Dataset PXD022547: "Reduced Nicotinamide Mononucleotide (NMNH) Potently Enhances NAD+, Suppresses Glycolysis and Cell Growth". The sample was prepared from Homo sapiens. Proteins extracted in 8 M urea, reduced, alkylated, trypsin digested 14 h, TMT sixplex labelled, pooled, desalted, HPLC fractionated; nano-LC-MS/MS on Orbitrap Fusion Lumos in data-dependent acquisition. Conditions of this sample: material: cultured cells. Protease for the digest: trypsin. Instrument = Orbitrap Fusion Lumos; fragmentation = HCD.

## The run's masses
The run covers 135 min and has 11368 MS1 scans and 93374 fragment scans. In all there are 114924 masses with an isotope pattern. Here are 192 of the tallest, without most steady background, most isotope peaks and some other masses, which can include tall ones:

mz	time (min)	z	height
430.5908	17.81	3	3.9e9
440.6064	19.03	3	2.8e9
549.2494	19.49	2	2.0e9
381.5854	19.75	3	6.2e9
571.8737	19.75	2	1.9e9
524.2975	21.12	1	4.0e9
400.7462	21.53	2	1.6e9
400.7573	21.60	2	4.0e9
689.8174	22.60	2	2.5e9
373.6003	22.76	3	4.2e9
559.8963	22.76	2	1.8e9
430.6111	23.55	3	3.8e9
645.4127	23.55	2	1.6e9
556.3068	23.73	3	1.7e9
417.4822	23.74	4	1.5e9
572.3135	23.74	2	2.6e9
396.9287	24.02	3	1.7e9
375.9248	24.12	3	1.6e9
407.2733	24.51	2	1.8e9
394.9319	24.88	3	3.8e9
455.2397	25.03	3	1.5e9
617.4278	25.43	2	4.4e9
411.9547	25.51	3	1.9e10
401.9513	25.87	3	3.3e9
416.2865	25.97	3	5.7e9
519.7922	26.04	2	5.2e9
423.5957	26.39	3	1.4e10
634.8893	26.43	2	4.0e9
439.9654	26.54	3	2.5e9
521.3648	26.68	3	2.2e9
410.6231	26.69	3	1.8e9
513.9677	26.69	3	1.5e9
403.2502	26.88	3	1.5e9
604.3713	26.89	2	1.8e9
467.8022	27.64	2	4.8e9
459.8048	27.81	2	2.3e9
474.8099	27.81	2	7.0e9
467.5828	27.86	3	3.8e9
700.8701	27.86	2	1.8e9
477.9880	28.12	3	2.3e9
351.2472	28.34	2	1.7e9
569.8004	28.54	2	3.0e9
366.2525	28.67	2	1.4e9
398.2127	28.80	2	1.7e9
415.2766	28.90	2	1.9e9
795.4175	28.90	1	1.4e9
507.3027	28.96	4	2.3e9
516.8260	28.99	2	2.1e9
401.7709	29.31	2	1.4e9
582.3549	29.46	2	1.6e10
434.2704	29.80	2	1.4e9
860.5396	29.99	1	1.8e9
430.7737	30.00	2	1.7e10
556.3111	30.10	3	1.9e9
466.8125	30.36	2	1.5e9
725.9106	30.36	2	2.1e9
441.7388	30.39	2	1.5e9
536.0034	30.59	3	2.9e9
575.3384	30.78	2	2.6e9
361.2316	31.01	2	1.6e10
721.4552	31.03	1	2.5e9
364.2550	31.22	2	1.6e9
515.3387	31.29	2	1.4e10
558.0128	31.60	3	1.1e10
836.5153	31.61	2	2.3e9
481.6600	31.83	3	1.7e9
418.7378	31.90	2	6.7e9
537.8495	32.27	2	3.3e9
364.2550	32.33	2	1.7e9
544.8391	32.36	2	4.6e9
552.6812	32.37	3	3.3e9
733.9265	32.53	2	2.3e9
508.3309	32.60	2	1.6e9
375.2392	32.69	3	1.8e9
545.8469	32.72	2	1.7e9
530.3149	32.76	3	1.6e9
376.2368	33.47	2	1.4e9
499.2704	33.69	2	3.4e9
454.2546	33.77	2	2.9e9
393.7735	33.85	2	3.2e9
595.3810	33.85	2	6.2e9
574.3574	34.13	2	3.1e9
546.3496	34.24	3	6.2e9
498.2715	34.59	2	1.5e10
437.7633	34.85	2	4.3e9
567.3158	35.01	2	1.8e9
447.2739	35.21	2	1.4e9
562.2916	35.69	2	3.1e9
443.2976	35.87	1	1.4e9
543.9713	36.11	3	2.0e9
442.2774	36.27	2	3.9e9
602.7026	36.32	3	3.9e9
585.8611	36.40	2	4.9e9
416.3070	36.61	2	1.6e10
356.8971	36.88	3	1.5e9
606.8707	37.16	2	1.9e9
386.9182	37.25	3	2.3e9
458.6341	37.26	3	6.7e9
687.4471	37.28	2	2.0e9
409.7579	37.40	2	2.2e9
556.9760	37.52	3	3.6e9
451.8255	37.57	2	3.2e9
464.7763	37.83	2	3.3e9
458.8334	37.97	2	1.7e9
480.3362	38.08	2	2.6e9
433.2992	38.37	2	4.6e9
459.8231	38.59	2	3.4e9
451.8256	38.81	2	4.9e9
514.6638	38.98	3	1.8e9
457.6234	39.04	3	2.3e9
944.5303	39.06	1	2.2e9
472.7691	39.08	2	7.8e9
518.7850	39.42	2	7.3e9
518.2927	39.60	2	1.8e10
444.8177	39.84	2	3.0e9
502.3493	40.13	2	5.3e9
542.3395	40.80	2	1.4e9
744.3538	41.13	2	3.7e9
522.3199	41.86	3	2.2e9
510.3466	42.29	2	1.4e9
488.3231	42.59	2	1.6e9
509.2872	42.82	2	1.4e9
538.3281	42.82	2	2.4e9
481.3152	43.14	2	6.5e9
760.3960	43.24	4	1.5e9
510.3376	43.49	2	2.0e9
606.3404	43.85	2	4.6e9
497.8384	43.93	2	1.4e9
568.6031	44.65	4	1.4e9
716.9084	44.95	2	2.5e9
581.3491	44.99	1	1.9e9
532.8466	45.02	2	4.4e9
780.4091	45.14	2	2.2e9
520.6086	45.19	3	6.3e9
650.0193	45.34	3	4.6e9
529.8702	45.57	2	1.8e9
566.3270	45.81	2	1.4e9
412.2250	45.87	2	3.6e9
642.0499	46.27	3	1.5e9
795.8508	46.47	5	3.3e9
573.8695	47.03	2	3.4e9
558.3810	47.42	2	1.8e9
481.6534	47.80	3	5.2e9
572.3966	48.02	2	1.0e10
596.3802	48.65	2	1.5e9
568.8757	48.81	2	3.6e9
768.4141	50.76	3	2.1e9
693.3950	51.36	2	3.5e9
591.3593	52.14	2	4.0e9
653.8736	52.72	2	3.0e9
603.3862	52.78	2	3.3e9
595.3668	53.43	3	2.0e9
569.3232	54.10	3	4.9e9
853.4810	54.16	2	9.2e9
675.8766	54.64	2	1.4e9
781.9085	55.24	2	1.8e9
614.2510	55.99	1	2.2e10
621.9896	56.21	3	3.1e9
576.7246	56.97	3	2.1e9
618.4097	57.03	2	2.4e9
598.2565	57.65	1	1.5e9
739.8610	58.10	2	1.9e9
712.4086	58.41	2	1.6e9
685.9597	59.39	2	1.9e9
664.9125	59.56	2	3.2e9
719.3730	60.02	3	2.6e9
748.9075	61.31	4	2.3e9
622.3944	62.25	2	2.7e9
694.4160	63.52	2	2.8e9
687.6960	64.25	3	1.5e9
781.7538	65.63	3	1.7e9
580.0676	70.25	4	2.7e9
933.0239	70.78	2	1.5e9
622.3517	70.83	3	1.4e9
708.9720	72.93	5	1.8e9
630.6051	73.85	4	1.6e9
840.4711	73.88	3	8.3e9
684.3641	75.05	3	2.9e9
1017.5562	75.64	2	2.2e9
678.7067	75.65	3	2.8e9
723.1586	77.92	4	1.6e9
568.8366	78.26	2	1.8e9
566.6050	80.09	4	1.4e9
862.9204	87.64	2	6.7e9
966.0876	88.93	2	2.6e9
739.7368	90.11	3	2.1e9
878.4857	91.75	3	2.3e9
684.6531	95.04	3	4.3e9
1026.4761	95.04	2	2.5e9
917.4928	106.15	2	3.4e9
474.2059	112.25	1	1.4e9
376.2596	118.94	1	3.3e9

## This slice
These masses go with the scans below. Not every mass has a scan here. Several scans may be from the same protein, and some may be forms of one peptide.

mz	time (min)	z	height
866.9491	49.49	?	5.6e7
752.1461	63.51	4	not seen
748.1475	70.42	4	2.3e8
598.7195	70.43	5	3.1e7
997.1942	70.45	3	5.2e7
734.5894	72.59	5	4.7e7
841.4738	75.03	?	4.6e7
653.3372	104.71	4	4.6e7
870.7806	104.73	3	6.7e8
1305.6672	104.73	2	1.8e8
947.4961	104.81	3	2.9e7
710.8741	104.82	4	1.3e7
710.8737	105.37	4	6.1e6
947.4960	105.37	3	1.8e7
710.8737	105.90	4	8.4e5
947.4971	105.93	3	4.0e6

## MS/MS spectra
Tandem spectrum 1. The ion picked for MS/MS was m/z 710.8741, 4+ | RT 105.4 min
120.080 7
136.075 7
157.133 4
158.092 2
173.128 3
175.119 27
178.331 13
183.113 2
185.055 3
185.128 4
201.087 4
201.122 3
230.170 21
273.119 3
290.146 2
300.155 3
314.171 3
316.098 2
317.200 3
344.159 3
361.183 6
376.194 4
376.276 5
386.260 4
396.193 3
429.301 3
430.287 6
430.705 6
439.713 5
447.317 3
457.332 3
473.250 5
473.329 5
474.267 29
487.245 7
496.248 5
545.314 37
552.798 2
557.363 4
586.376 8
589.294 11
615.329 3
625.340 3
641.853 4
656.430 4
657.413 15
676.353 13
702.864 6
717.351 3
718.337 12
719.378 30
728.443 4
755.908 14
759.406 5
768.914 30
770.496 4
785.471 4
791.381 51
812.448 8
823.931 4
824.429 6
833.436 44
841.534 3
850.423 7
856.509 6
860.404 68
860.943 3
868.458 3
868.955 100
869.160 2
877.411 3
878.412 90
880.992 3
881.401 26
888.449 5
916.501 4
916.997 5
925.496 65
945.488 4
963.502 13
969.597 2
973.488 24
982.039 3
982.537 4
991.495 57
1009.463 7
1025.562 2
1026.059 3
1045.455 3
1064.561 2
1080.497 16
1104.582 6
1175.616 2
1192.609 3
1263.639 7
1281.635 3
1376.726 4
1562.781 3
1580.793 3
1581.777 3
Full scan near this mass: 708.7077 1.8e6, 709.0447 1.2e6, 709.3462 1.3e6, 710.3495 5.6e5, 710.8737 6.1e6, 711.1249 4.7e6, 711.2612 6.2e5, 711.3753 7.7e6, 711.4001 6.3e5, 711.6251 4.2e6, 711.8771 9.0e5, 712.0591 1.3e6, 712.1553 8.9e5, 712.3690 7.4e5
Sequence: (tmt)-SLDMDSIIAEVK(tmt)AQYEDIAN(deam)R
Match probability: 0.99
Protein: Keratin, type II cytoskeletal 8 (KRT8, P05787) (or a close relative)
Peak annotations: 136.075 is imm(Y), 157.133 is int IA-CO, 158.092 is y1-NH3, 173.128 is int SI-CO, 175.119 is y1, 183.113 is int SI-H2O, 185.128 is int IA, 201.087 is int AE, 201.122 is int SI, 230.170 is whole tag, 273.119 is y2-NH3, 290.146 is y2, 300.155 is int AEV, 314.171 is int IAE, 317.200 is b1, 344.159 is y3-NH3, 361.183 is y3, 429.301 is int K(tmt)A, 430.287 is b2, 457.332 is int VK(tmt), 474.267 is y4, 545.314 is b3, 557.363 is int K(tmt)AQ, 586.376 is int EVK(tmt), 589.294 is y5, 656.430 is int VK(tmt)AQ, 657.413 is int AEVK(tmt), 676.353 is b4, 718.337 is y6, 719.378 is y10^2, 768.914 is y11^2, 791.381 is b5, 824.429 is y12-H2O^2, 833.436 is y12^2, 850.423 is a6, 860.404 is b6-H2O, 868.955 is y13^2, 878.412 is b6, 880.992 is b12^2, 881.401 is y7, 925.496 is y14^2, 963.502 is a7, 973.488 is b7-H2O, 982.039 is y15^2, 982.537 is y15^2 isotope, 991.495 is b7, 1009.463 is y8, 1025.562 is y16^2, 1026.059 is y16^2 isotope, 1080.497 is y9, 1104.582 is b8, 1175.616 is b9

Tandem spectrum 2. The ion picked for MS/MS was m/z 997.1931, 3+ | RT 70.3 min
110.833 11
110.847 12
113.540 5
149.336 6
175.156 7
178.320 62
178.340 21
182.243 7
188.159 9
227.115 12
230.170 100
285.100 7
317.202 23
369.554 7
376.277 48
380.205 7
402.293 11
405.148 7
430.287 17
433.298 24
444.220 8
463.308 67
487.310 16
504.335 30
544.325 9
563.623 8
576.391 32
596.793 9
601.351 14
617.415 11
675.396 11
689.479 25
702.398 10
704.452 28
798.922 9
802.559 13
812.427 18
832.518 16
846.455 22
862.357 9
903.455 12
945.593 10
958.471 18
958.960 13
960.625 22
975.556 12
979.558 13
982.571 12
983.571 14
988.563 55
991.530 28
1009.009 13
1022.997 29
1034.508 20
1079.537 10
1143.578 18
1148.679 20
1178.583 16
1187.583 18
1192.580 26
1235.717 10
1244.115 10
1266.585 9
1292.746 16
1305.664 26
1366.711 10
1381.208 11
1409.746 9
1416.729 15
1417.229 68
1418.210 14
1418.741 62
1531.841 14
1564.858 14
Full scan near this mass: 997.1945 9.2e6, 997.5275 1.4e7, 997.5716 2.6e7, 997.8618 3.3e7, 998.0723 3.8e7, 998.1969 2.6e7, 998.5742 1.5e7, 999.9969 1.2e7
Sequence: SRAEAESMYQIK(tmt)YEELQSLAGK(tmt)
Match probability: 0.99
Protein: Keratin, type II cytoskeletal 8 (KRT8, P05787) (or a close relative)
Peak annotations: 227.115 is b2-NH3, 230.170 is whole tag, 376.277 is y1, 433.298 is y2, 444.220 is b4, 487.310 is y3-NH3, 504.335 is y3, 617.415 is y4, 704.452 is y5, 812.427 is b12^2, 832.518 is y6, 945.593 is y7, 958.471 is b14^2, 991.530 is precursor-NH3^3, 1022.997 is b15^2, 1079.537 is b16^2, 1143.578 is b17^2, 1178.583 is b18-NH3^2, 1266.585 is b11

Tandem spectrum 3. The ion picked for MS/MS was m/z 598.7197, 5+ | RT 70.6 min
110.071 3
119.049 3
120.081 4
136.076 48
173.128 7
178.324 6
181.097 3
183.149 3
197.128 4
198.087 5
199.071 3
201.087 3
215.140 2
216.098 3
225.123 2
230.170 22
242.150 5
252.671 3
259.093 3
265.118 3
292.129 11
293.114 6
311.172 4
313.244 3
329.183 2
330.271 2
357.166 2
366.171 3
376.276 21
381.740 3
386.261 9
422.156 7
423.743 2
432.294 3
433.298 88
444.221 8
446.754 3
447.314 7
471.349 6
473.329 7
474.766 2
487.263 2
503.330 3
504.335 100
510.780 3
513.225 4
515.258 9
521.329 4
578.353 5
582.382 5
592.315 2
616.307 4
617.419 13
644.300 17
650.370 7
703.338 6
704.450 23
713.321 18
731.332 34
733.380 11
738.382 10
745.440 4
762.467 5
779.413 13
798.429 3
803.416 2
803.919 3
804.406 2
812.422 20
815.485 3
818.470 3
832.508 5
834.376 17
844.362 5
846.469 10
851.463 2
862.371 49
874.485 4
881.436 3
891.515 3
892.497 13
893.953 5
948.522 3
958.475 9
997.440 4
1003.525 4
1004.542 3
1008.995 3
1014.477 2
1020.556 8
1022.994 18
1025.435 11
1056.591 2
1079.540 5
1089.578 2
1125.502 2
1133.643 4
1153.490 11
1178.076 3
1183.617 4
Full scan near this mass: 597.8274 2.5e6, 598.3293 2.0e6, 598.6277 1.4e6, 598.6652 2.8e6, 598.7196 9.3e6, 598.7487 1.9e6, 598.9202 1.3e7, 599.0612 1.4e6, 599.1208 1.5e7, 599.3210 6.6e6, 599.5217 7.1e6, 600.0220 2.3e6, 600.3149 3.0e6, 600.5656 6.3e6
Same neutral mass as scan 2, at another charge and at about the same time. Recurring here: scan 2's b15^2, b16^2, y1, y2, y3, y4, y5 and y6.
Sequence: SRAEAESMYQIK(tmt)YEELQSLAGK(tmt)
Match probability: 0.99
Protein: Keratin, type II cytoskeletal 8 (KRT8, P05787) (or a close relative)
Peak annotations: 136.076 is imm(Y), 198.087 is int QS-H2O, 201.087 is int AE, 216.098 is int QS, 230.170 is whole tag, 242.150 is int QI, 252.671 is y3^2, 259.093 is int EE, 265.118 is int YE-CO, 292.129 is int YQ, 293.114 is int YE, 311.172 is int LQS-H2O, 329.183 is int LQS, 357.166 is b7-H2O^2, 366.171 is b7^2, 376.276 is y1, 422.156 is int YEE, 433.298 is y2, 444.221 is b4, 471.349 is int IK(tmt), 487.263 is a5, 504.335 is y3, 513.225 is b9^2, 515.258 is b5, 521.329 is int K(tmt)Y, 616.307 is a6, 617.419 is y4, 644.300 is b6, 650.370 is int K(tmt)YE, 703.338 is a7, 704.450 is y5, 713.321 is b7-H2O, 731.332 is b7, 762.467 is int YQIK(tmt), 779.413 is int K(tmt)YEE, 803.416 is b12-H2O^2, 803.919 is b12-H2O^2 isotope, 812.422 is b12^2, 815.485 is y6-NH3, 832.508 is y6, 834.376 is a8, 844.362 is b8-H2O, 862.371 is b8, 893.953 is b13^2, 958.475 is b14^2, 997.440 is a9, 1014.477 is b15-NH3^2, 1022.994 is b15^2, 1025.435 is b9, 1079.540 is b16^2, 1125.502 is a10, 1153.490 is b10, 1178.076 is b18-H2O^2

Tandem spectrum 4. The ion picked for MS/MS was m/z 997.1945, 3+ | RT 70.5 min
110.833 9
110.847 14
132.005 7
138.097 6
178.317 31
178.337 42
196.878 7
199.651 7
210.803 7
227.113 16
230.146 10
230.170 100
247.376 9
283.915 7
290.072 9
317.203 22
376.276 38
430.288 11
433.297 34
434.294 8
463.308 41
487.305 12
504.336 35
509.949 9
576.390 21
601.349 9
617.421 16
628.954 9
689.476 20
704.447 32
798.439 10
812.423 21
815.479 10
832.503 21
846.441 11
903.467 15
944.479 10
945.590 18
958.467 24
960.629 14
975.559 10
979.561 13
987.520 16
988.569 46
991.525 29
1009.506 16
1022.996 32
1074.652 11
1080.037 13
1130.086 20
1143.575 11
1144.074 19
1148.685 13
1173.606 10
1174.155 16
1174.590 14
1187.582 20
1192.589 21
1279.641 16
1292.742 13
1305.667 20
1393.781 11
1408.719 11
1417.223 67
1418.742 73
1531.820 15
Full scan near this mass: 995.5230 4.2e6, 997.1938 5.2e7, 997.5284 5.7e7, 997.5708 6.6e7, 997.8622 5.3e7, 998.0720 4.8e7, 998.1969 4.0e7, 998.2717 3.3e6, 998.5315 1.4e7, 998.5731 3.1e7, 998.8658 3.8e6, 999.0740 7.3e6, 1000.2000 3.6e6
Same neutral mass as scan 3, in a different charge state and at about the same time. Recurring here: that scan's b14^2, b15^2, y1, y2, y3, y4, y5 and y6.
Sequence: SRAEAESMYQIK(tmt)YEELQSLAGK(tmt)
Match probability: 0.90
Protein: Keratin, type II cytoskeletal 8 (KRT8, P05787) (or a close relative)
Peak annotations: 227.113 is b2-NH3, 230.170 is whole tag, 376.276 is y1, 433.297 is y2, 487.305 is y3-NH3, 504.336 is y3, 617.421 is y4, 704.447 is y5, 812.423 is b12^2, 815.479 is y6-NH3, 832.503 is y6, 945.590 is y7, 958.467 is b14^2, 991.525 is precursor-NH3^3, 1022.996 is b15^2, 1074.652 is y8, 1143.575 is b17^2, 1144.074 is b17^2 isotope

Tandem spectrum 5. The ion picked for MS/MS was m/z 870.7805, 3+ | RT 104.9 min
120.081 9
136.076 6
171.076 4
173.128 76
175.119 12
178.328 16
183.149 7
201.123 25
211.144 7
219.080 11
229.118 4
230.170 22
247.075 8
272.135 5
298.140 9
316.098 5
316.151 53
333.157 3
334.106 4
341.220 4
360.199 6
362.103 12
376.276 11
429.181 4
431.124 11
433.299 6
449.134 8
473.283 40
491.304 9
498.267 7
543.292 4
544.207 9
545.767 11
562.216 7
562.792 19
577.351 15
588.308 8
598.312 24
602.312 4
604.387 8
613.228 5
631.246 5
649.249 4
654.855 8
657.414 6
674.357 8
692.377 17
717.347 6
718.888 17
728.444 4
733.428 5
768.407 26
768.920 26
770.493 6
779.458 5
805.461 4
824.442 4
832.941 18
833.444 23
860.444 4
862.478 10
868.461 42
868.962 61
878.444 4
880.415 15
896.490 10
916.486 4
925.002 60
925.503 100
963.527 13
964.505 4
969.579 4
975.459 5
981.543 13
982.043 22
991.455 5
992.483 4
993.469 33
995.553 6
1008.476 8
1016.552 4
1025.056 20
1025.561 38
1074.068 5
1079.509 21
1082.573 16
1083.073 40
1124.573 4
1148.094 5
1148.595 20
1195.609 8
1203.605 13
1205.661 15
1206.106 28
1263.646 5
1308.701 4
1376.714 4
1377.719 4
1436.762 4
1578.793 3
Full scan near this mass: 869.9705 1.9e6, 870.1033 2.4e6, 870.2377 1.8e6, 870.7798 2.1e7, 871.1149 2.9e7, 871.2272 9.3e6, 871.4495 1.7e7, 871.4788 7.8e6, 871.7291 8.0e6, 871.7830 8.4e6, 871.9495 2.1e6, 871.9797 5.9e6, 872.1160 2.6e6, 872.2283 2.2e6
Sequence: SLDMDSIIAEVK(tmt)AQYEDIANR
Match probability: 0.99
Protein: Keratin, type II cytoskeletal 8 (KRT8, P05787) (or a close relative)
Peak annotations: 136.076 is imm(Y), 173.128 is a2, 175.119 is y1, 201.123 is b2, 230.170 is whole tag, 272.135 is y2-NH3, 298.140 is b3-H2O, 316.098 is int MDS-H2O, 316.151 is b3, 334.106 is int MDS, 360.199 is y3, 362.103 is int DMD, 429.181 is b4-H2O, 449.134 is int DMDS, 473.283 is y4, 544.207 is b5-H2O, 562.216 is b5, 588.308 is y5, 649.249 is b6, 657.414 is int AEVK(tmt), 717.347 is y6, 718.888 is y10^2, 832.941 is y12^2, 833.444 is y12^2 isotope, 868.461 is y13^2, 868.962 is y13^2 isotope, 880.415 is y7, 916.486 is y14-NH3^2, 925.002 is y14^2, 925.503 is y14^2 isotope, 981.543 is y15^2, 982.043 is y15^2 isotope, 991.455 is y8-NH3, 1008.476 is y8, 1016.552 is y16-NH3^2, 1025.056 is y16^2, 1025.561 is y16^2 isotope, 1074.068 is y17-NH3^2, 1079.509 is y9, 1082.573 is y17^2, 1083.073 is y17^2 isotope, 1148.094 is y18^2, 1436.762 is y10

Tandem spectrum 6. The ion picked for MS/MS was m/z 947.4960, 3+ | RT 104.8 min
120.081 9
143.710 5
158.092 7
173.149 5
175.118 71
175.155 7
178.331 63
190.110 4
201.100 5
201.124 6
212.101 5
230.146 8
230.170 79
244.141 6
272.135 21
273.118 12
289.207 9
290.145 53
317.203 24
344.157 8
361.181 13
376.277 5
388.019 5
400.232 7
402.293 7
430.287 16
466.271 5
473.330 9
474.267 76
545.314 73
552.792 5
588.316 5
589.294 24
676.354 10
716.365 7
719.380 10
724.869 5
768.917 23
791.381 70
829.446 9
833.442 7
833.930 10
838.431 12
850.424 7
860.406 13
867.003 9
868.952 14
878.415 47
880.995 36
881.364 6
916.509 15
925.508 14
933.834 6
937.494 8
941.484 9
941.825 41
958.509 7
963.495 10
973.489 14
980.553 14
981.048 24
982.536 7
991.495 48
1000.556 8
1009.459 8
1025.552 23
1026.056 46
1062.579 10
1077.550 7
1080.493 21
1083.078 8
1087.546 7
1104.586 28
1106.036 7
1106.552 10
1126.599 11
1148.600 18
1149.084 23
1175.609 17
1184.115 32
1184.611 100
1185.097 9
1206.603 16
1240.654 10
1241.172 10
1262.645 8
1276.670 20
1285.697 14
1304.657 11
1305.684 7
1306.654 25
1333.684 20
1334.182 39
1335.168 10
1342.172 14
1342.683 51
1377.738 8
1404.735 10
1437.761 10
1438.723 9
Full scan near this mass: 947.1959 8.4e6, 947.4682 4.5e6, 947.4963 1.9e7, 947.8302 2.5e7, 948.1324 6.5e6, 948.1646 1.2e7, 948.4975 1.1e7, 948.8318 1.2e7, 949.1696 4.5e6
Same neutral mass as scan 1, in a different charge state. The peaks in common include scan 1's y8, y9, y10^2, y11^2, y12^2, y13^2, y14^2 and y16^2.
Sequence: (tmt)-SLDMDSIIAEVK(tmt)AQYEDIAN(deam)R
Match probability: 0.98
Protein: Keratin, type II cytoskeletal 8 (KRT8, P05787) (or a close relative)
Peak annotations: 158.092 is y1-NH3, 175.118 is y1, 201.124 is int SI, 230.170 is whole tag, 272.135 is y2-H2O, 273.118 is y2-NH3, 289.207 is a1, 290.145 is y2, 317.203 is b1, 344.157 is y3-NH3, 361.181 is y3, 402.293 is a2, 430.287 is b2, 474.267 is y4, 545.314 is b3, 589.294 is y5, 676.354 is b4, 719.380 is y10^2, 768.917 is y11^2, 791.381 is b5, 833.442 is y12^2, 850.424 is a6, 860.406 is b6-H2O, 868.952 is y13^2, 878.415 is b6, 880.995 is b12^2, 916.509 is b13^2, 925.508 is y14^2, 941.484 is precursor-H2O^3, 941.825 is precursor-NH3^3, 973.489 is b7-H2O, 980.553 is b14^2, 981.048 is b14^2 isotope, 991.495 is b7, 1009.459 is y8, 1025.552 is y16^2, 1026.056 is y16^2 isotope, 1080.493 is y9, 1083.078 is y17^2, 1104.586 is b8, 1126.599 is b16^2, 1148.600 is y18^2, 1175.609 is b9, 1184.115 is b17^2, 1240.654 is b18^2, 1262.645 is y20^2, 1276.670 is a10, 1304.657 is b10, 1333.684 is b20^2, 1334.182 is b20^2 isotope, 1437.761 is y10

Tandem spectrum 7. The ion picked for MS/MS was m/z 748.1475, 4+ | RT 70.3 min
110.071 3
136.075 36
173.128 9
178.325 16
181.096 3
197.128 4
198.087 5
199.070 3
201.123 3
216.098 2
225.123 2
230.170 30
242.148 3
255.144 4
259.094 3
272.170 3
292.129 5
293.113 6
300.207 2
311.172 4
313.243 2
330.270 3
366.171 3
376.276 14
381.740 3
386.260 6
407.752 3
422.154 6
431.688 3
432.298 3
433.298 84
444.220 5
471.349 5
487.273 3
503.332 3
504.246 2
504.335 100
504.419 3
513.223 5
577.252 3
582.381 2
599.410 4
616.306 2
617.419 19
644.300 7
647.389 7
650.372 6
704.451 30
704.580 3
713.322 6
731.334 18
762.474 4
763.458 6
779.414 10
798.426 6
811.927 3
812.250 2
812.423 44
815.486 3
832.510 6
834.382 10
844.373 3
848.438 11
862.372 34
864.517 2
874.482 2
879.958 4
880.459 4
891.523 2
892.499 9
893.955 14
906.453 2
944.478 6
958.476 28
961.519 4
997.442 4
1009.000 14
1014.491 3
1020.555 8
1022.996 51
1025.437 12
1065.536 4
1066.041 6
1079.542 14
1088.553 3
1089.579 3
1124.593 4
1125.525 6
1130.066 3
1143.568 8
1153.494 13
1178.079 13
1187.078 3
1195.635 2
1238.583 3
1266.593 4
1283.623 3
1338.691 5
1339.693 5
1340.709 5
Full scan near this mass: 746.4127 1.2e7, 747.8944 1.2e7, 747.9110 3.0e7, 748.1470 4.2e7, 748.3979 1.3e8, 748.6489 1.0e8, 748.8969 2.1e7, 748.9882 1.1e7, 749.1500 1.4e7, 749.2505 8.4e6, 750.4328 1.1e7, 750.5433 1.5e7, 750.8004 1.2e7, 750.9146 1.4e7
Same neutral mass as scan 4, at another charge and at about the same time. Shared peaks include that scan's b15^2, b17^2, y1, y2, y3, y4, y5 and y6.
Sequence: SRAEAESMYQIK(tmt)YEELQSLAGK(tmt)
Match probability: 0.99
Protein: Keratin, type II cytoskeletal 8 (KRT8, P05787) (or a close relative)
Peak annotations: 136.075 is imm(Y), 173.128 is int SL-CO, 198.087 is int QS-H2O, 201.123 is int SL, 216.098 is int QS, 230.170 is whole tag, 242.148 is int QI, 259.094 is int EE, 292.129 is int YQ, 293.113 is int YE, 366.171 is b7^2, 376.276 is y1, 407.752 is y6-H2O^2, 422.154 is int YEE, 431.688 is b8^2, 433.298 is y2, 444.220 is b4, 471.349 is int IK(tmt), 504.335 is y3, 513.223 is b9^2, 577.252 is b10^2, 599.410 is y4-H2O, 616.306 is a6, 617.419 is y4, 644.300 is b6, 650.372 is int K(tmt)YE, 704.451 is y5, 713.322 is b7-H2O, 731.334 is b7, 762.474 is int YQIK(tmt), 763.458 is int IK(tmt)YE, 779.414 is int K(tmt)YEE, 812.423 is b12^2, 815.486 is y6-NH3, 832.510 is y6, 834.382 is a8, 862.372 is b8, 893.955 is b13^2, 958.476 is b14^2, 997.442 is a9, 1014.491 is b15-NH3^2, 1022.996 is b15^2, 1025.437 is b9, 1079.542 is b16^2, 1143.568 is b17^2, 1153.494 is b10, 1178.079 is b18-H2O^2, 1187.078 is b18^2

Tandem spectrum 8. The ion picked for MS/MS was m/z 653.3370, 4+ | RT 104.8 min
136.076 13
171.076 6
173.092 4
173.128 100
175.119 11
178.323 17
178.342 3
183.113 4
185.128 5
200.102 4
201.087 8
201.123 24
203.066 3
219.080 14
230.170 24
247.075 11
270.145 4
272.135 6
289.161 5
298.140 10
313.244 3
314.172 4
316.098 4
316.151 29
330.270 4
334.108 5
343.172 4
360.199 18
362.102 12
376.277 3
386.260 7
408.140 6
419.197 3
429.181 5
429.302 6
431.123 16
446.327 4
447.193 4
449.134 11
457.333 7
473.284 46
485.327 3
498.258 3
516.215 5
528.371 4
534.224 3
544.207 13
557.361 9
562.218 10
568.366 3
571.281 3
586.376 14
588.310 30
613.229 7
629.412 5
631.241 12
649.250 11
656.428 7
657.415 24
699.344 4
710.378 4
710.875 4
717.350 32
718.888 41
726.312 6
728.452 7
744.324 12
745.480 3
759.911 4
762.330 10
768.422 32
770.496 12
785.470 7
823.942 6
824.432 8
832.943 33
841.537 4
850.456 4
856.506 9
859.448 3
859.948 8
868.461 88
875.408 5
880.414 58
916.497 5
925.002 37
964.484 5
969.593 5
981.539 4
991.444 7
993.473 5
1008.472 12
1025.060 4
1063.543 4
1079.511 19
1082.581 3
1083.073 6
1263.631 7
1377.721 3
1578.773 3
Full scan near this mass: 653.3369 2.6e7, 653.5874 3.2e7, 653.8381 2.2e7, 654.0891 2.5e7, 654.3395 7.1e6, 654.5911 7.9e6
Same neutral mass as scan 5, at another charge and at about the same time. The peaks in common include that scan's y9, y10^2, y12^2, y13^2, y14^2, y15^2, y16^2 and y17^2.
Sequence: SLDMDSIIAEVK(tmt)AQYEDIANR
Match probability: 0.99
Protein: Keratin, type II cytoskeletal 8 (KRT8, P05787) (or a close relative)
Peak annotations: 136.076 is imm(Y), 173.092 is int AE-CO, 173.128 is a2, 175.119 is y1, 183.113 is b2-H2O, 185.128 is int IA, 200.102 is int AQ, 201.087 is int AE, 201.123 is b2, 203.066 is int DS, 219.080 is int DM-CO, 230.170 is whole tag, 247.075 is int DM, 272.135 is y2-NH3, 289.161 is y2, 298.140 is b3-H2O, 314.172 is int IAE, 316.098 is int MDS-H2O, 316.151 is b3, 334.108 is int MDS, 343.172 is y3-NH3, 360.199 is y3, 362.102 is int DMD, 408.140 is int YED, 419.197 is a4, 429.181 is b4-H2O, 429.302 is int K(tmt)A, 447.193 is b4, 449.134 is int DMDS, 457.333 is int VK(tmt), 473.284 is y4, 528.371 is int VK(tmt)A, 534.224 is a5, 544.207 is b5-H2O, 557.361 is int K(tmt)AQ, 562.218 is b5, 568.366 is int EVK(tmt)-H2O, 571.281 is y5-NH3, 586.376 is int EVK(tmt), 588.310 is y5, 631.241 is b6-H2O, 649.250 is b6, 656.428 is int VK(tmt)AQ, 657.415 is int AEVK(tmt), 699.344 is y6-H2O, 710.378 is y10-NH3^2, 710.875 is y10-NH3^2 isotope, 717.350 is y6, 718.888 is y10^2, 744.324 is b7-H2O, 759.911 is y11-NH3^2, 762.330 is b7, 768.422 is y11^2, 823.942 is y12-H2O^2, 824.432 is y12-NH3^2, 832.943 is y12^2, 859.448 is y13-H2O^2, 859.948 is y13-NH3^2, 868.461 is y13^2, 875.408 is b8, 880.414 is y7, 916.497 is y14-NH3^2, 925.002 is y14^2, 981.539 is y15^2, 991.444 is y8-NH3, 1008.472 is y8, 1025.060 is y16^2, 1079.511 is y9, 1082.581 is y17^2

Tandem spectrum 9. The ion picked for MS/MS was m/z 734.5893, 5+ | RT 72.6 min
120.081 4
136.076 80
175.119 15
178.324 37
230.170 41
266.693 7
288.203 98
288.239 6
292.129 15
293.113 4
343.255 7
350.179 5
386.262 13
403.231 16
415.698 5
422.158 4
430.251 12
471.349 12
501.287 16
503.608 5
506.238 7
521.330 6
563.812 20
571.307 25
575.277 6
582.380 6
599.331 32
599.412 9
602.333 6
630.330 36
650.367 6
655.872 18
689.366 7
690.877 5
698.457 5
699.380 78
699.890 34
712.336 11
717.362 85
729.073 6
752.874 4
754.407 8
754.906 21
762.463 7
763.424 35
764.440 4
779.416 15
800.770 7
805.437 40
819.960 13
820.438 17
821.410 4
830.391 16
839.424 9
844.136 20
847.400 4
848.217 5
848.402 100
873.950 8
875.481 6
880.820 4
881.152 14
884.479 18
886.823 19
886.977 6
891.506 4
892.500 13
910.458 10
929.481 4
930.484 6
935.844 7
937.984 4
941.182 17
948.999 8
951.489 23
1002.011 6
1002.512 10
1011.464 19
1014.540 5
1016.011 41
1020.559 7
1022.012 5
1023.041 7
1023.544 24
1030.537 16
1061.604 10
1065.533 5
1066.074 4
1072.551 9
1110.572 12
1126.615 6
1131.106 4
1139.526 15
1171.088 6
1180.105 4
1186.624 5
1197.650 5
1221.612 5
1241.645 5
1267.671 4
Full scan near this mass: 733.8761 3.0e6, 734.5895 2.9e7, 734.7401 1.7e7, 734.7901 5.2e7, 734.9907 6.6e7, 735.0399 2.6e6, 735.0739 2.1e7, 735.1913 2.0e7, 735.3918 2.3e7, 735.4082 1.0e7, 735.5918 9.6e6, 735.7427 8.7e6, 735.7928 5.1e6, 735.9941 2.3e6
Sequence: (tmt)-AEAESMYQIK(tmt)YEELQSLAGK(tmt)HGDDLR
Match probability: 0.99
Protein: Keratin, type II cytoskeletal 8 (KRT8, P05787) (or a close relative)
Peak annotations: 136.076 is imm(Y), 175.119 is y1, 230.170 is whole tag, 288.203 is y2, 292.129 is int YQ, 293.113 is int YE, 403.231 is y3, 422.158 is int YEE, 430.251 is b2, 471.349 is int IK(tmt), 501.287 is b3, 521.330 is int K(tmt)Y, 563.812 is y8^2, 575.277 is y5, 599.331 is y9^2, 602.333 is a4, 630.330 is b4, 650.367 is int K(tmt)YE, 655.872 is y10^2, 689.366 is a5, 690.877 is y11-NH3^2, 712.336 is y6, 717.362 is b5, 754.407 is y12-H2O^2, 754.906 is y12-NH3^2, 763.424 is y12^2, 779.416 is int K(tmt)YEE, 805.437 is b10^2, 819.960 is y13^2, 830.391 is b6-H2O, 844.136 is y18^3, 848.402 is b6, 875.481 is y14-H2O^2, 884.479 is y14^2, 886.823 is y19^3, 886.977 is b11^2, 941.182 is y20^3, 948.999 is y15^2, 951.489 is b12^2, 1011.464 is b7, 1016.011 is b13^2, 1022.012 is y16-NH3^2, 1030.537 is y16^2, 1072.551 is b14^2, 1126.615 is y8, 1139.526 is b8, 1171.088 is b16-H2O^2, 1180.105 is b16^2, 1197.650 is y9

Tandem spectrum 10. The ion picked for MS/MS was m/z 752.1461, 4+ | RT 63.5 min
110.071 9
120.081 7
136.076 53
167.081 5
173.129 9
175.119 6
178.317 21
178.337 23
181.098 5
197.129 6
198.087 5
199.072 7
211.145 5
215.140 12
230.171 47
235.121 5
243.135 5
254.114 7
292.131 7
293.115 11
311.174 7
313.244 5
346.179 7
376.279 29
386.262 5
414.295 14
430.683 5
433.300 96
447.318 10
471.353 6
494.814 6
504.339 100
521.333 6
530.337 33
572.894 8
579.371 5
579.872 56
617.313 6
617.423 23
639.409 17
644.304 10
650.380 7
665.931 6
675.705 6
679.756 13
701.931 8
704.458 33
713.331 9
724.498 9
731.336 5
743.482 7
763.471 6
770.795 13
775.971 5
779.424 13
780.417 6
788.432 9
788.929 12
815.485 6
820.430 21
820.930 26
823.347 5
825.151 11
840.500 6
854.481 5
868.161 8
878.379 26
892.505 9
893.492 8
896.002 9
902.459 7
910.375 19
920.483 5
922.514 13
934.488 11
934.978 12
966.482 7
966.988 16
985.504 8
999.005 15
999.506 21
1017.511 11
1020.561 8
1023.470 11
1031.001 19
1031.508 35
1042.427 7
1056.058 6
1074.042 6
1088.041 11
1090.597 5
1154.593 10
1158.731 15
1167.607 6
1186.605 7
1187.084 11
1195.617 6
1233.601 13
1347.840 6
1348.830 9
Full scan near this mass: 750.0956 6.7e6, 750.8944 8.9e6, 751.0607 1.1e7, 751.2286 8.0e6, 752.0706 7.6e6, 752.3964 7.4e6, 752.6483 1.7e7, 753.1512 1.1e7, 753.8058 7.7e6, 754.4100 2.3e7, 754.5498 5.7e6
Relative to scan 3, the neutral mass is about 15.99 Da heavier. Shared peaks include scan 3's b6, b7, y1, y2, y3, y4 and y5. Moved by the same mass, divided by the ion's charge: that scan's b8 to 878.379, b12^2 to 820.430, b14^2 to 966.482, b15^2 to 1031.001.
Sequence: SRAEAESM(ox)YQIK(tmt)YEELQSLAGK(tmt)
Match probability: 0.99
Protein: Keratin, type II cytoskeletal 8 (KRT8, P05787) (or a close relative)
Peak annotations: 136.076 is imm(Y), 230.171 is whole tag, 376.279 is y1, 430.683 is b8-H2O^2, 433.300 is y2, 504.339 is y3, 617.423 is y4, 644.304 is b6, 650.380 is int K(tmt)YE, 704.458 is y5, 713.331 is b7-H2O, 731.336 is b7, 779.424 is int K(tmt)YEE, 815.485 is y6-NH3, 820.430 is b12^2, 820.930 is b12^2 isotope, 878.379 is b8, 966.482 is b14^2, 966.988 is b14^2 isotope, 1031.001 is b15^2, 1031.508 is b15^2 isotope

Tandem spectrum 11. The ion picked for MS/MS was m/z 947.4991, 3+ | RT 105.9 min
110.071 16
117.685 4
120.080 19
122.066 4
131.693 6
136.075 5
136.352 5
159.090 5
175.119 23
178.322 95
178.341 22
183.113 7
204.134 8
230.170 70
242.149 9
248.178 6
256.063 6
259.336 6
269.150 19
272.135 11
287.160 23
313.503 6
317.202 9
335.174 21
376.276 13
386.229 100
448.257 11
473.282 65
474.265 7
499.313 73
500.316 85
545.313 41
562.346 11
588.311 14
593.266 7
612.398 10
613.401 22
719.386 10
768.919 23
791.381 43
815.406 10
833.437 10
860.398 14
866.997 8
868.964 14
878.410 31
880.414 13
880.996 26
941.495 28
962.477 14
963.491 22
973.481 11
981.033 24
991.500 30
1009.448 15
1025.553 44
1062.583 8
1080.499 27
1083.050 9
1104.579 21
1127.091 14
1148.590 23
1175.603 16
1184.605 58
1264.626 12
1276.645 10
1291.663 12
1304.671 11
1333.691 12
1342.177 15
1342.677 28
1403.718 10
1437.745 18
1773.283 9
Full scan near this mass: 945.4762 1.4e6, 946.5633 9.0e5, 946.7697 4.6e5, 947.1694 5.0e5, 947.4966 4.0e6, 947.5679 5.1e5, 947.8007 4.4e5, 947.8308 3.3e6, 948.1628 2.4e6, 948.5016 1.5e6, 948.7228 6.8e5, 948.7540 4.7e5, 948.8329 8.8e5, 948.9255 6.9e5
The same neutral mass as scan 1, in a different charge state. A modification may sit on another residue here, which would move the fragments between the two sites. The peaks in common include scan 1's y1, y8, y9, y10^2, y11^2, y12^2, y13^2 and y16^2.
Sequence: (tmt)-SLDMDSIIAEVK(tmt)AQ(deam)YEDIANR
Match probability: 0.99
Protein: Keratin, type II cytoskeletal 8 (KRT8, P05787) (or a close relative)
Peak annotations: 136.075 is imm(Y), 175.119 is y1, 230.170 is whole tag, 272.135 is y2-NH3, 317.202 is b1, 473.282 is y4, 545.313 is b3, 588.311 is y5, 719.386 is y10^2, 768.919 is y11^2, 791.381 is b5, 833.437 is y12^2, 860.398 is b6-H2O, 868.964 is y13^2, 878.410 is b6, 880.414 is y7, 880.996 is b12^2, 941.495 is precursor-H2O^3, 973.481 is b7-H2O, 981.033 is b14^2, 991.500 is b7, 1009.448 is y8, 1025.553 is y16^2, 1062.583 is b15^2, 1080.499 is y9, 1083.050 is y17^2, 1104.579 is b8, 1127.091 is b16^2, 1148.590 is y18^2, 1175.603 is b9, 1184.605 is b17^2, 1276.645 is b19^2, 1304.671 is b10, 1333.691 is b20^2, 1403.718 is b11, 1437.745 is y10

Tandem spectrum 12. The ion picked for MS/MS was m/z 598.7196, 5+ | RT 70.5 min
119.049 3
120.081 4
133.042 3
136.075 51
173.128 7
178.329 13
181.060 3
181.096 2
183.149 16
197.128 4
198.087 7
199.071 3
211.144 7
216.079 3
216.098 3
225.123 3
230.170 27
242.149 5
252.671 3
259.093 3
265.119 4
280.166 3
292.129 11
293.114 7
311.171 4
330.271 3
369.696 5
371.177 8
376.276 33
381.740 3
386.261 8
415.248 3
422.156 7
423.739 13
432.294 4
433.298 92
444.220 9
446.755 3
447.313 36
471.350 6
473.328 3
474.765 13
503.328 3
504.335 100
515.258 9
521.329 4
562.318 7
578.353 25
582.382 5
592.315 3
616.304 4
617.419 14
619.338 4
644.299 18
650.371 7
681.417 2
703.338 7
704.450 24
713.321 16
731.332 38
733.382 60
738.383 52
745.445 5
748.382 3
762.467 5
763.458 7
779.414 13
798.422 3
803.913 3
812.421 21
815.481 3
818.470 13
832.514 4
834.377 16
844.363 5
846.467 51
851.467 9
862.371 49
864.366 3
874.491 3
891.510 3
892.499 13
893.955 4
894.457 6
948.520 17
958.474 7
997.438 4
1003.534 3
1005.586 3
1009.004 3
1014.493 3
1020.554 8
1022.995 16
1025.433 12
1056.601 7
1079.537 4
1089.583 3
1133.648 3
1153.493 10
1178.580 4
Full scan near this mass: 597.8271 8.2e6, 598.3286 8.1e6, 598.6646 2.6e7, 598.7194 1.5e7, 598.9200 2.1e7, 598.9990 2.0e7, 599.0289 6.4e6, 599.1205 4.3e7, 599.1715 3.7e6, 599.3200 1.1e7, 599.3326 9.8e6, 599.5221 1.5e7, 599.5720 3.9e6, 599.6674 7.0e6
The same neutral mass as scan 4, at another charge and at about the same time. Shared peaks include that scan's b14^2, b15^2, y1, y2, y3, y4, y5 and y6.
Sequence: SRAEAESMYQIK(tmt)YEELQSLAGK(tmt)
Match probability: 0.99
Protein: Keratin, type II cytoskeletal 8 (KRT8, P05787) (or a close relative)
Peak annotations: 136.075 is imm(Y), 198.087 is int QS-H2O, 216.098 is int QS, 230.170 is whole tag, 242.149 is int QI, 252.671 is y3^2, 259.093 is int EE, 265.119 is int YE-CO, 292.129 is int YQ, 293.114 is int YE, 376.276 is y1, 422.156 is int YEE, 433.298 is y2, 444.220 is b4, 471.350 is int IK(tmt), 504.335 is y3, 515.258 is b5, 521.329 is int K(tmt)Y, 616.304 is a6, 617.419 is y4, 644.299 is b6, 650.371 is int K(tmt)YE, 703.338 is a7, 704.450 is y5, 713.321 is b7-H2O, 731.332 is b7, 762.467 is int YQIK(tmt), 763.458 is int IK(tmt)YE, 779.414 is int K(tmt)YEE, 803.913 is b12-NH3^2, 812.421 is b12^2, 815.481 is y6-NH3, 832.514 is y6, 834.377 is a8, 844.363 is b8-H2O, 862.371 is b8, 893.955 is b13^2, 894.457 is b13^2 isotope, 958.474 is b14^2, 997.438 is a9, 1022.995 is b15^2, 1025.433 is b9, 1079.537 is b16^2, 1153.493 is b10, 1178.580 is b18-NH3^2

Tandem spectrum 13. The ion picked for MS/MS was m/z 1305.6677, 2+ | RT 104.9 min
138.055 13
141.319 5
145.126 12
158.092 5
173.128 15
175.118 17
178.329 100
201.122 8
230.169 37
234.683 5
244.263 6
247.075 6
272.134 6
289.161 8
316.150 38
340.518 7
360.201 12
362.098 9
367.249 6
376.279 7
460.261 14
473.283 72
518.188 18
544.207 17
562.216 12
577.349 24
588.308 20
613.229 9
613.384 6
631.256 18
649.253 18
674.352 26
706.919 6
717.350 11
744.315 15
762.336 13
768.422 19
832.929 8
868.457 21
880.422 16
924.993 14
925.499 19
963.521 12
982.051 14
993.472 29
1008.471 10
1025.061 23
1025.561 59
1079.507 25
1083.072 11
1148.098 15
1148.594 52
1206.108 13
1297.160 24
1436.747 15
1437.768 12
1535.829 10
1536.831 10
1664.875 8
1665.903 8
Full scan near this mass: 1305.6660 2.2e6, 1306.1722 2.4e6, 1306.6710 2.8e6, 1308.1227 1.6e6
The same neutral mass as scan 5, at another charge and at about the same time. Shared peaks include scan 5's y8, y9, y10, y12^2, y13^2, y14^2, y16^2 and y18^2.
Sequence: SLDMDSIIAEVK(tmt)AQYEDIANR
Match probability: 0.99
Protein: Keratin, type II cytoskeletal 8 (KRT8, P05787) (or a close relative)
Peak annotations: 158.092 is y1-NH3, 173.128 is a2, 175.118 is y1, 201.122 is b2, 230.169 is whole tag, 247.075 is int DM, 272.134 is y2-NH3, 289.161 is y2, 316.150 is b3, 360.201 is y3, 362.098 is int DMD, 473.283 is y4, 544.207 is b5-H2O, 562.216 is b5, 588.308 is y5, 649.253 is b6, 717.350 is y6, 744.315 is b7-H2O, 762.336 is b7, 768.422 is y11^2, 832.929 is y12^2, 868.457 is y13^2, 880.422 is y7, 924.993 is y14^2, 925.499 is y14^2 isotope, 1008.471 is y8, 1025.061 is y16^2, 1079.507 is y9, 1148.098 is y18^2, 1297.160 is precursor-NH3^2, 1436.747 is y10, 1535.829 is y11, 1536.831 is y11 isotope, 1664.875 is y12

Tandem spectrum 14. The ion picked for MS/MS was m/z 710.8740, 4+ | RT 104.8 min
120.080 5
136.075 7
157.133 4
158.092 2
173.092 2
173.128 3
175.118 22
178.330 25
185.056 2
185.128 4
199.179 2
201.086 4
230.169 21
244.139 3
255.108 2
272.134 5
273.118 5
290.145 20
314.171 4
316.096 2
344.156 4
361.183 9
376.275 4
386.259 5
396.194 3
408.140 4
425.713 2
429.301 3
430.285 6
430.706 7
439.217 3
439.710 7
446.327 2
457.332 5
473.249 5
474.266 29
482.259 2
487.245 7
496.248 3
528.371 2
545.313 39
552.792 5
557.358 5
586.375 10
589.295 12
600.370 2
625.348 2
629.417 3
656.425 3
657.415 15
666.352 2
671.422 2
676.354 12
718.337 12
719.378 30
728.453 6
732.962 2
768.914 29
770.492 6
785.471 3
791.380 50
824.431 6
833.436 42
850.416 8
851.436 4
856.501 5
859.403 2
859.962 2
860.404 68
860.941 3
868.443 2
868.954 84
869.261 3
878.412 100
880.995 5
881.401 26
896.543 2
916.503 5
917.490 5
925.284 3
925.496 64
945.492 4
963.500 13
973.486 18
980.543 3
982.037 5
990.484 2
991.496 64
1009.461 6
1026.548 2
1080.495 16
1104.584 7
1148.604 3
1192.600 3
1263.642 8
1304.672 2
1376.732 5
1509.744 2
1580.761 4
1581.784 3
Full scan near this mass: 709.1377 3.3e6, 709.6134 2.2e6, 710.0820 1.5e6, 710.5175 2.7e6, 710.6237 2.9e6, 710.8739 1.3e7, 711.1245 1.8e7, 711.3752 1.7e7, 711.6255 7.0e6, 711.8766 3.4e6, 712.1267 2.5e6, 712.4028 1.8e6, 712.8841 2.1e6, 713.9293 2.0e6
Same precursor as scan 1. Recurring here: that scan's y8, y9, y10^2, y11^2, y12^2, y13^2, y14^2 and y15^2.
Sequence: (tmt)-SLDMDSIIAEVK(tmt)AQYEDIAN(deam)R
Match probability: 0.99
Protein: Keratin, type II cytoskeletal 8 (KRT8, P05787) (or a close relative)
Peak annotations: 136.075 is imm(Y), 157.133 is int IA-CO, 158.092 is y1-NH3, 173.092 is int AE-CO, 175.118 is y1, 185.128 is int IA, 201.086 is int AE, 230.169 is whole tag, 272.134 is y2-H2O, 273.118 is y2-NH3, 290.145 is y2, 314.171 is int IAE, 344.156 is y3-NH3, 361.183 is y3, 408.140 is int YED, 429.301 is int K(tmt)A, 430.285 is b2, 457.332 is int VK(tmt), 474.266 is y4, 528.371 is int VK(tmt)A, 545.313 is b3, 557.358 is int K(tmt)AQ, 586.375 is int EVK(tmt), 589.295 is y5, 656.425 is int VK(tmt)AQ, 657.415 is int AEVK(tmt), 676.354 is b4, 718.337 is y6, 719.378 is y10^2, 768.914 is y11^2, 791.380 is b5, 824.431 is y12-H2O^2, 833.436 is y12^2, 850.416 is a6, 860.404 is b6-H2O, 868.954 is y13^2, 878.412 is b6, 880.995 is b12^2, 881.401 is y7, 925.496 is y14^2, 963.500 is a7, 973.486 is b7-H2O, 980.543 is b14^2, 982.037 is y15^2, 991.496 is b7, 1009.461 is y8, 1080.495 is y9, 1104.584 is b8

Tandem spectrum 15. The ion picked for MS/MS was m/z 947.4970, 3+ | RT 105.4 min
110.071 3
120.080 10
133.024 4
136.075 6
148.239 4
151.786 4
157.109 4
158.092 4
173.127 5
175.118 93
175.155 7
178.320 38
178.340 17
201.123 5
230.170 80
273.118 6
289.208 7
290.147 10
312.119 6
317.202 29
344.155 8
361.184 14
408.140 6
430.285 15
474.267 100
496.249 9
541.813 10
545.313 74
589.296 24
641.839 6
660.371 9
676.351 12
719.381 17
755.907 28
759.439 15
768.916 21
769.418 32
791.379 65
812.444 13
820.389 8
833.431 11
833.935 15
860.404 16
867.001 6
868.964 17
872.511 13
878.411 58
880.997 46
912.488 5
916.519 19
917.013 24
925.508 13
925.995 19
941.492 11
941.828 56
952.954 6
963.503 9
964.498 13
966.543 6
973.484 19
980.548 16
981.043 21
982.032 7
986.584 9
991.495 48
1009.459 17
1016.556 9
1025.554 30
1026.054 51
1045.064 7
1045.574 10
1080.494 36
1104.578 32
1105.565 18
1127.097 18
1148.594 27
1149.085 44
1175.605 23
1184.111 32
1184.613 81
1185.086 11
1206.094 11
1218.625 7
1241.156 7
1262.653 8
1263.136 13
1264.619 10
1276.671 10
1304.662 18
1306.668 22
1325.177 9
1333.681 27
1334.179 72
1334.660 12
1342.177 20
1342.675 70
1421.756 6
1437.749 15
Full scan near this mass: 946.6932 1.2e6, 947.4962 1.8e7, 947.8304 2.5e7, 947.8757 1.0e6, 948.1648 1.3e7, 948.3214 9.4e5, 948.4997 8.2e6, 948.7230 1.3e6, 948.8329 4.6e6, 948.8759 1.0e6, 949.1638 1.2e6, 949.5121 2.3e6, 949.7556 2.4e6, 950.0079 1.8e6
Same neutral mass as scan 1, in a different charge state and at about the same time. Shared peaks include scan 1's y9, y10^2, y11^2, y12^2, y13^2, y14^2, y15^2 and y16^2.
Sequence: (tmt)-SLDMDSIIAEVK(tmt)AQYEDIAN(deam)R
Match probability: 0.99
Protein: Keratin, type II cytoskeletal 8 (KRT8, P05787) (or a close relative)
Peak annotations: 136.075 is imm(Y), 157.109 is y1-H2O, 158.092 is y1-NH3, 173.127 is int SI-CO, 175.118 is y1, 201.123 is int SI, 230.170 is whole tag, 273.118 is y2-NH3, 289.208 is a1, 290.147 is y2, 317.202 is b1, 344.155 is y3-NH3, 361.184 is y3, 408.140 is int YED, 430.285 is b2, 474.267 is y4, 545.313 is b3, 589.296 is y5, 676.351 is b4, 719.381 is y10^2, 768.916 is y11^2, 769.418 is y11^2 isotope, 791.379 is b5, 833.431 is y12^2, 833.935 is y12^2 isotope, 860.404 is b6-H2O, 868.964 is y13^2, 878.411 is b6, 880.997 is b12^2, 916.519 is b13^2, 917.013 is b13^2 isotope, 925.508 is y14^2, 941.492 is precursor-H2O^3, 941.828 is precursor-NH3^3, 963.503 is a7, 973.484 is b7-H2O, 980.548 is b14^2, 981.043 is b14^2 isotope, 982.032 is y15^2, 991.495 is b7, 1009.459 is y8, 1016.556 is y16-H2O^2, 1025.554 is y16^2, 1026.054 is y16^2 isotope, 1080.494 is y9, 1104.578 is b8, 1148.594 is y18^2, 1175.605 is b9, 1184.111 is b17^2, 1184.613 is b17^2 isotope, 1206.094 is y19^2, 1262.653 is y20^2, 1276.671 is a10, 1304.662 is b10, 1325.177 is b20-NH3^2, 1333.681 is b20^2, 1334.179 is b20^2 isotope, 1437.749 is y10

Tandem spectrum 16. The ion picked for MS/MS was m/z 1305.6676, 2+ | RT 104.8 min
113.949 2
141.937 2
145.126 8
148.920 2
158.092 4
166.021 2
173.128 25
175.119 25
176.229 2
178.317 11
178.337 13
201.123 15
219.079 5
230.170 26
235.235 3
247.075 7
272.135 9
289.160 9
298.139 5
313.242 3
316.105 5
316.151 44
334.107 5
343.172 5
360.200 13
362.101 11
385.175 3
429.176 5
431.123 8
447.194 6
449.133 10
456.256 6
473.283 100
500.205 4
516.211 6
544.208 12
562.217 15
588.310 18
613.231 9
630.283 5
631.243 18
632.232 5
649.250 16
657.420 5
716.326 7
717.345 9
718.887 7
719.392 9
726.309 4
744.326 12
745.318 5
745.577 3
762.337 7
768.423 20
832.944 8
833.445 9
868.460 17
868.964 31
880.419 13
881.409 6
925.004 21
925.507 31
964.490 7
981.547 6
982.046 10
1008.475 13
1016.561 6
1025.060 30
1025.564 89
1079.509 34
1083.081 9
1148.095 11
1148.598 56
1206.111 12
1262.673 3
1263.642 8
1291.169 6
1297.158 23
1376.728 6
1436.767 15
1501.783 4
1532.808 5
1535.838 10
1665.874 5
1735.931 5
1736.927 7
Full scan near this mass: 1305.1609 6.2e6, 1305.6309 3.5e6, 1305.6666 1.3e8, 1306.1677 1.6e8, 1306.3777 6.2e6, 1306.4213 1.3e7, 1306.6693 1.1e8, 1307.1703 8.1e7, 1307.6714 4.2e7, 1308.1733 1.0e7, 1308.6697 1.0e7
The same precursor as scan 13 and at about the same time. Recurring here: that scan's y10, y11, y11^2, y12^2, y13^2, y14^2, y16^2 and y18^2.
Sequence: SLDMDSIIAEVK(tmt)AQYEDIANR
Match probability: 0.99
Protein: Keratin, type II cytoskeletal 8 (KRT8, P05787) (or a close relative)
Peak annotations: 158.092 is y1-NH3, 173.128 is a2, 175.119 is y1, 201.123 is b2, 219.079 is int DM-CO, 230.170 is whole tag, 247.075 is int DM, 272.135 is y2-NH3, 289.160 is y2, 298.139 is b3-H2O, 316.151 is b3, 334.107 is int MDS, 343.172 is y3-NH3, 360.200 is y3, 362.101 is int DMD, 429.176 is b4-H2O, 447.194 is b4, 449.133 is int DMDS, 456.256 is y4-NH3, 473.283 is y4, 544.208 is b5-H2O, 562.217 is b5, 588.310 is y5, 631.243 is b6-H2O, 649.250 is b6, 717.345 is y6, 718.887 is y10^2, 719.392 is y10^2 isotope, 744.326 is b7-H2O, 762.337 is b7, 768.423 is y11^2, 832.944 is y12^2, 833.445 is y12^2 isotope, 868.460 is y13^2, 868.964 is y13^2 isotope, 880.419 is y7, 925.004 is y14^2, 925.507 is y14^2 isotope, 981.547 is y15^2, 982.046 is y15^2 isotope, 1008.475 is y8, 1025.060 is y16^2, 1079.509 is y9, 1148.095 is y18^2, 1297.158 is precursor-NH3^2, 1436.767 is y10, 1535.838 is y11, 1735.931 is y13, 1736.927 is y13 isotope

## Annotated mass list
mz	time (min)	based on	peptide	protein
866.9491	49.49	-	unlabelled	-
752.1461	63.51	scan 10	SRAEAESM(ox)YQIK(tmt)YEELQSLAGK(tmt)	KRT8 (or a close relative)
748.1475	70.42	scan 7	SRAEAESMYQIK(tmt)YEELQSLAGK(tmt)	KRT8 (or a close relative)
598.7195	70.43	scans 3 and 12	SRAEAESMYQIK(tmt)YEELQSLAGK(tmt)	KRT8 (or a close relative)
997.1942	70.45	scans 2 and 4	SRAEAESMYQIK(tmt)YEELQSLAGK(tmt)	KRT8 (or a close relative)
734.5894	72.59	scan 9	(tmt)-AEAESMYQIK(tmt)YEELQSLAGK(tmt)HGDDLR	KRT8 (or a close relative)
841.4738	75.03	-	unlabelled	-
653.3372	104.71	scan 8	SLDMDSIIAEVK(tmt)AQYEDIANR	KRT8 (or a close relative)
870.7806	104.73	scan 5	SLDMDSIIAEVK(tmt)AQYEDIANR	KRT8 (or a close relative)
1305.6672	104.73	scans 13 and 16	SLDMDSIIAEVK(tmt)AQYEDIANR	KRT8 (or a close relative)
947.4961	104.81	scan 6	(tmt)-SLDMDSIIAEVK(tmt)AQYEDIAN(deam)R	KRT8 (or a close relative)
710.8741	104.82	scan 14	(tmt)-SLDMDSIIAEVK(tmt)AQYEDIAN(deam)R	KRT8 (or a close relative)
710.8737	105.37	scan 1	(tmt)-SLDMDSIIAEVK(tmt)AQYEDIAN(deam)R	KRT8 (or a close relative)
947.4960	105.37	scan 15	(tmt)-SLDMDSIIAEVK(tmt)AQYEDIAN(deam)R	KRT8 (or a close relative)
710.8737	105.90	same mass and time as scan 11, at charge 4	(tmt)-SLDMDSIIAEVK(tmt)AQ(deam)YEDIANR	KRT8 (or a close relative)
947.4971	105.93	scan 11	(tmt)-SLDMDSIIAEVK(tmt)AQ(deam)YEDIANR	KRT8 (or a close relative)

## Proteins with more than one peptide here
- Scans 1, 2, 3, 4, 5, 6, 7, 8, 9, 10, 11, 12, 13, 14, 15 and 16: 3 peptides of Keratin, type II cytoskeletal 8 (KRT8, P05787). These scans cover residues 253-301 of its 483 residues.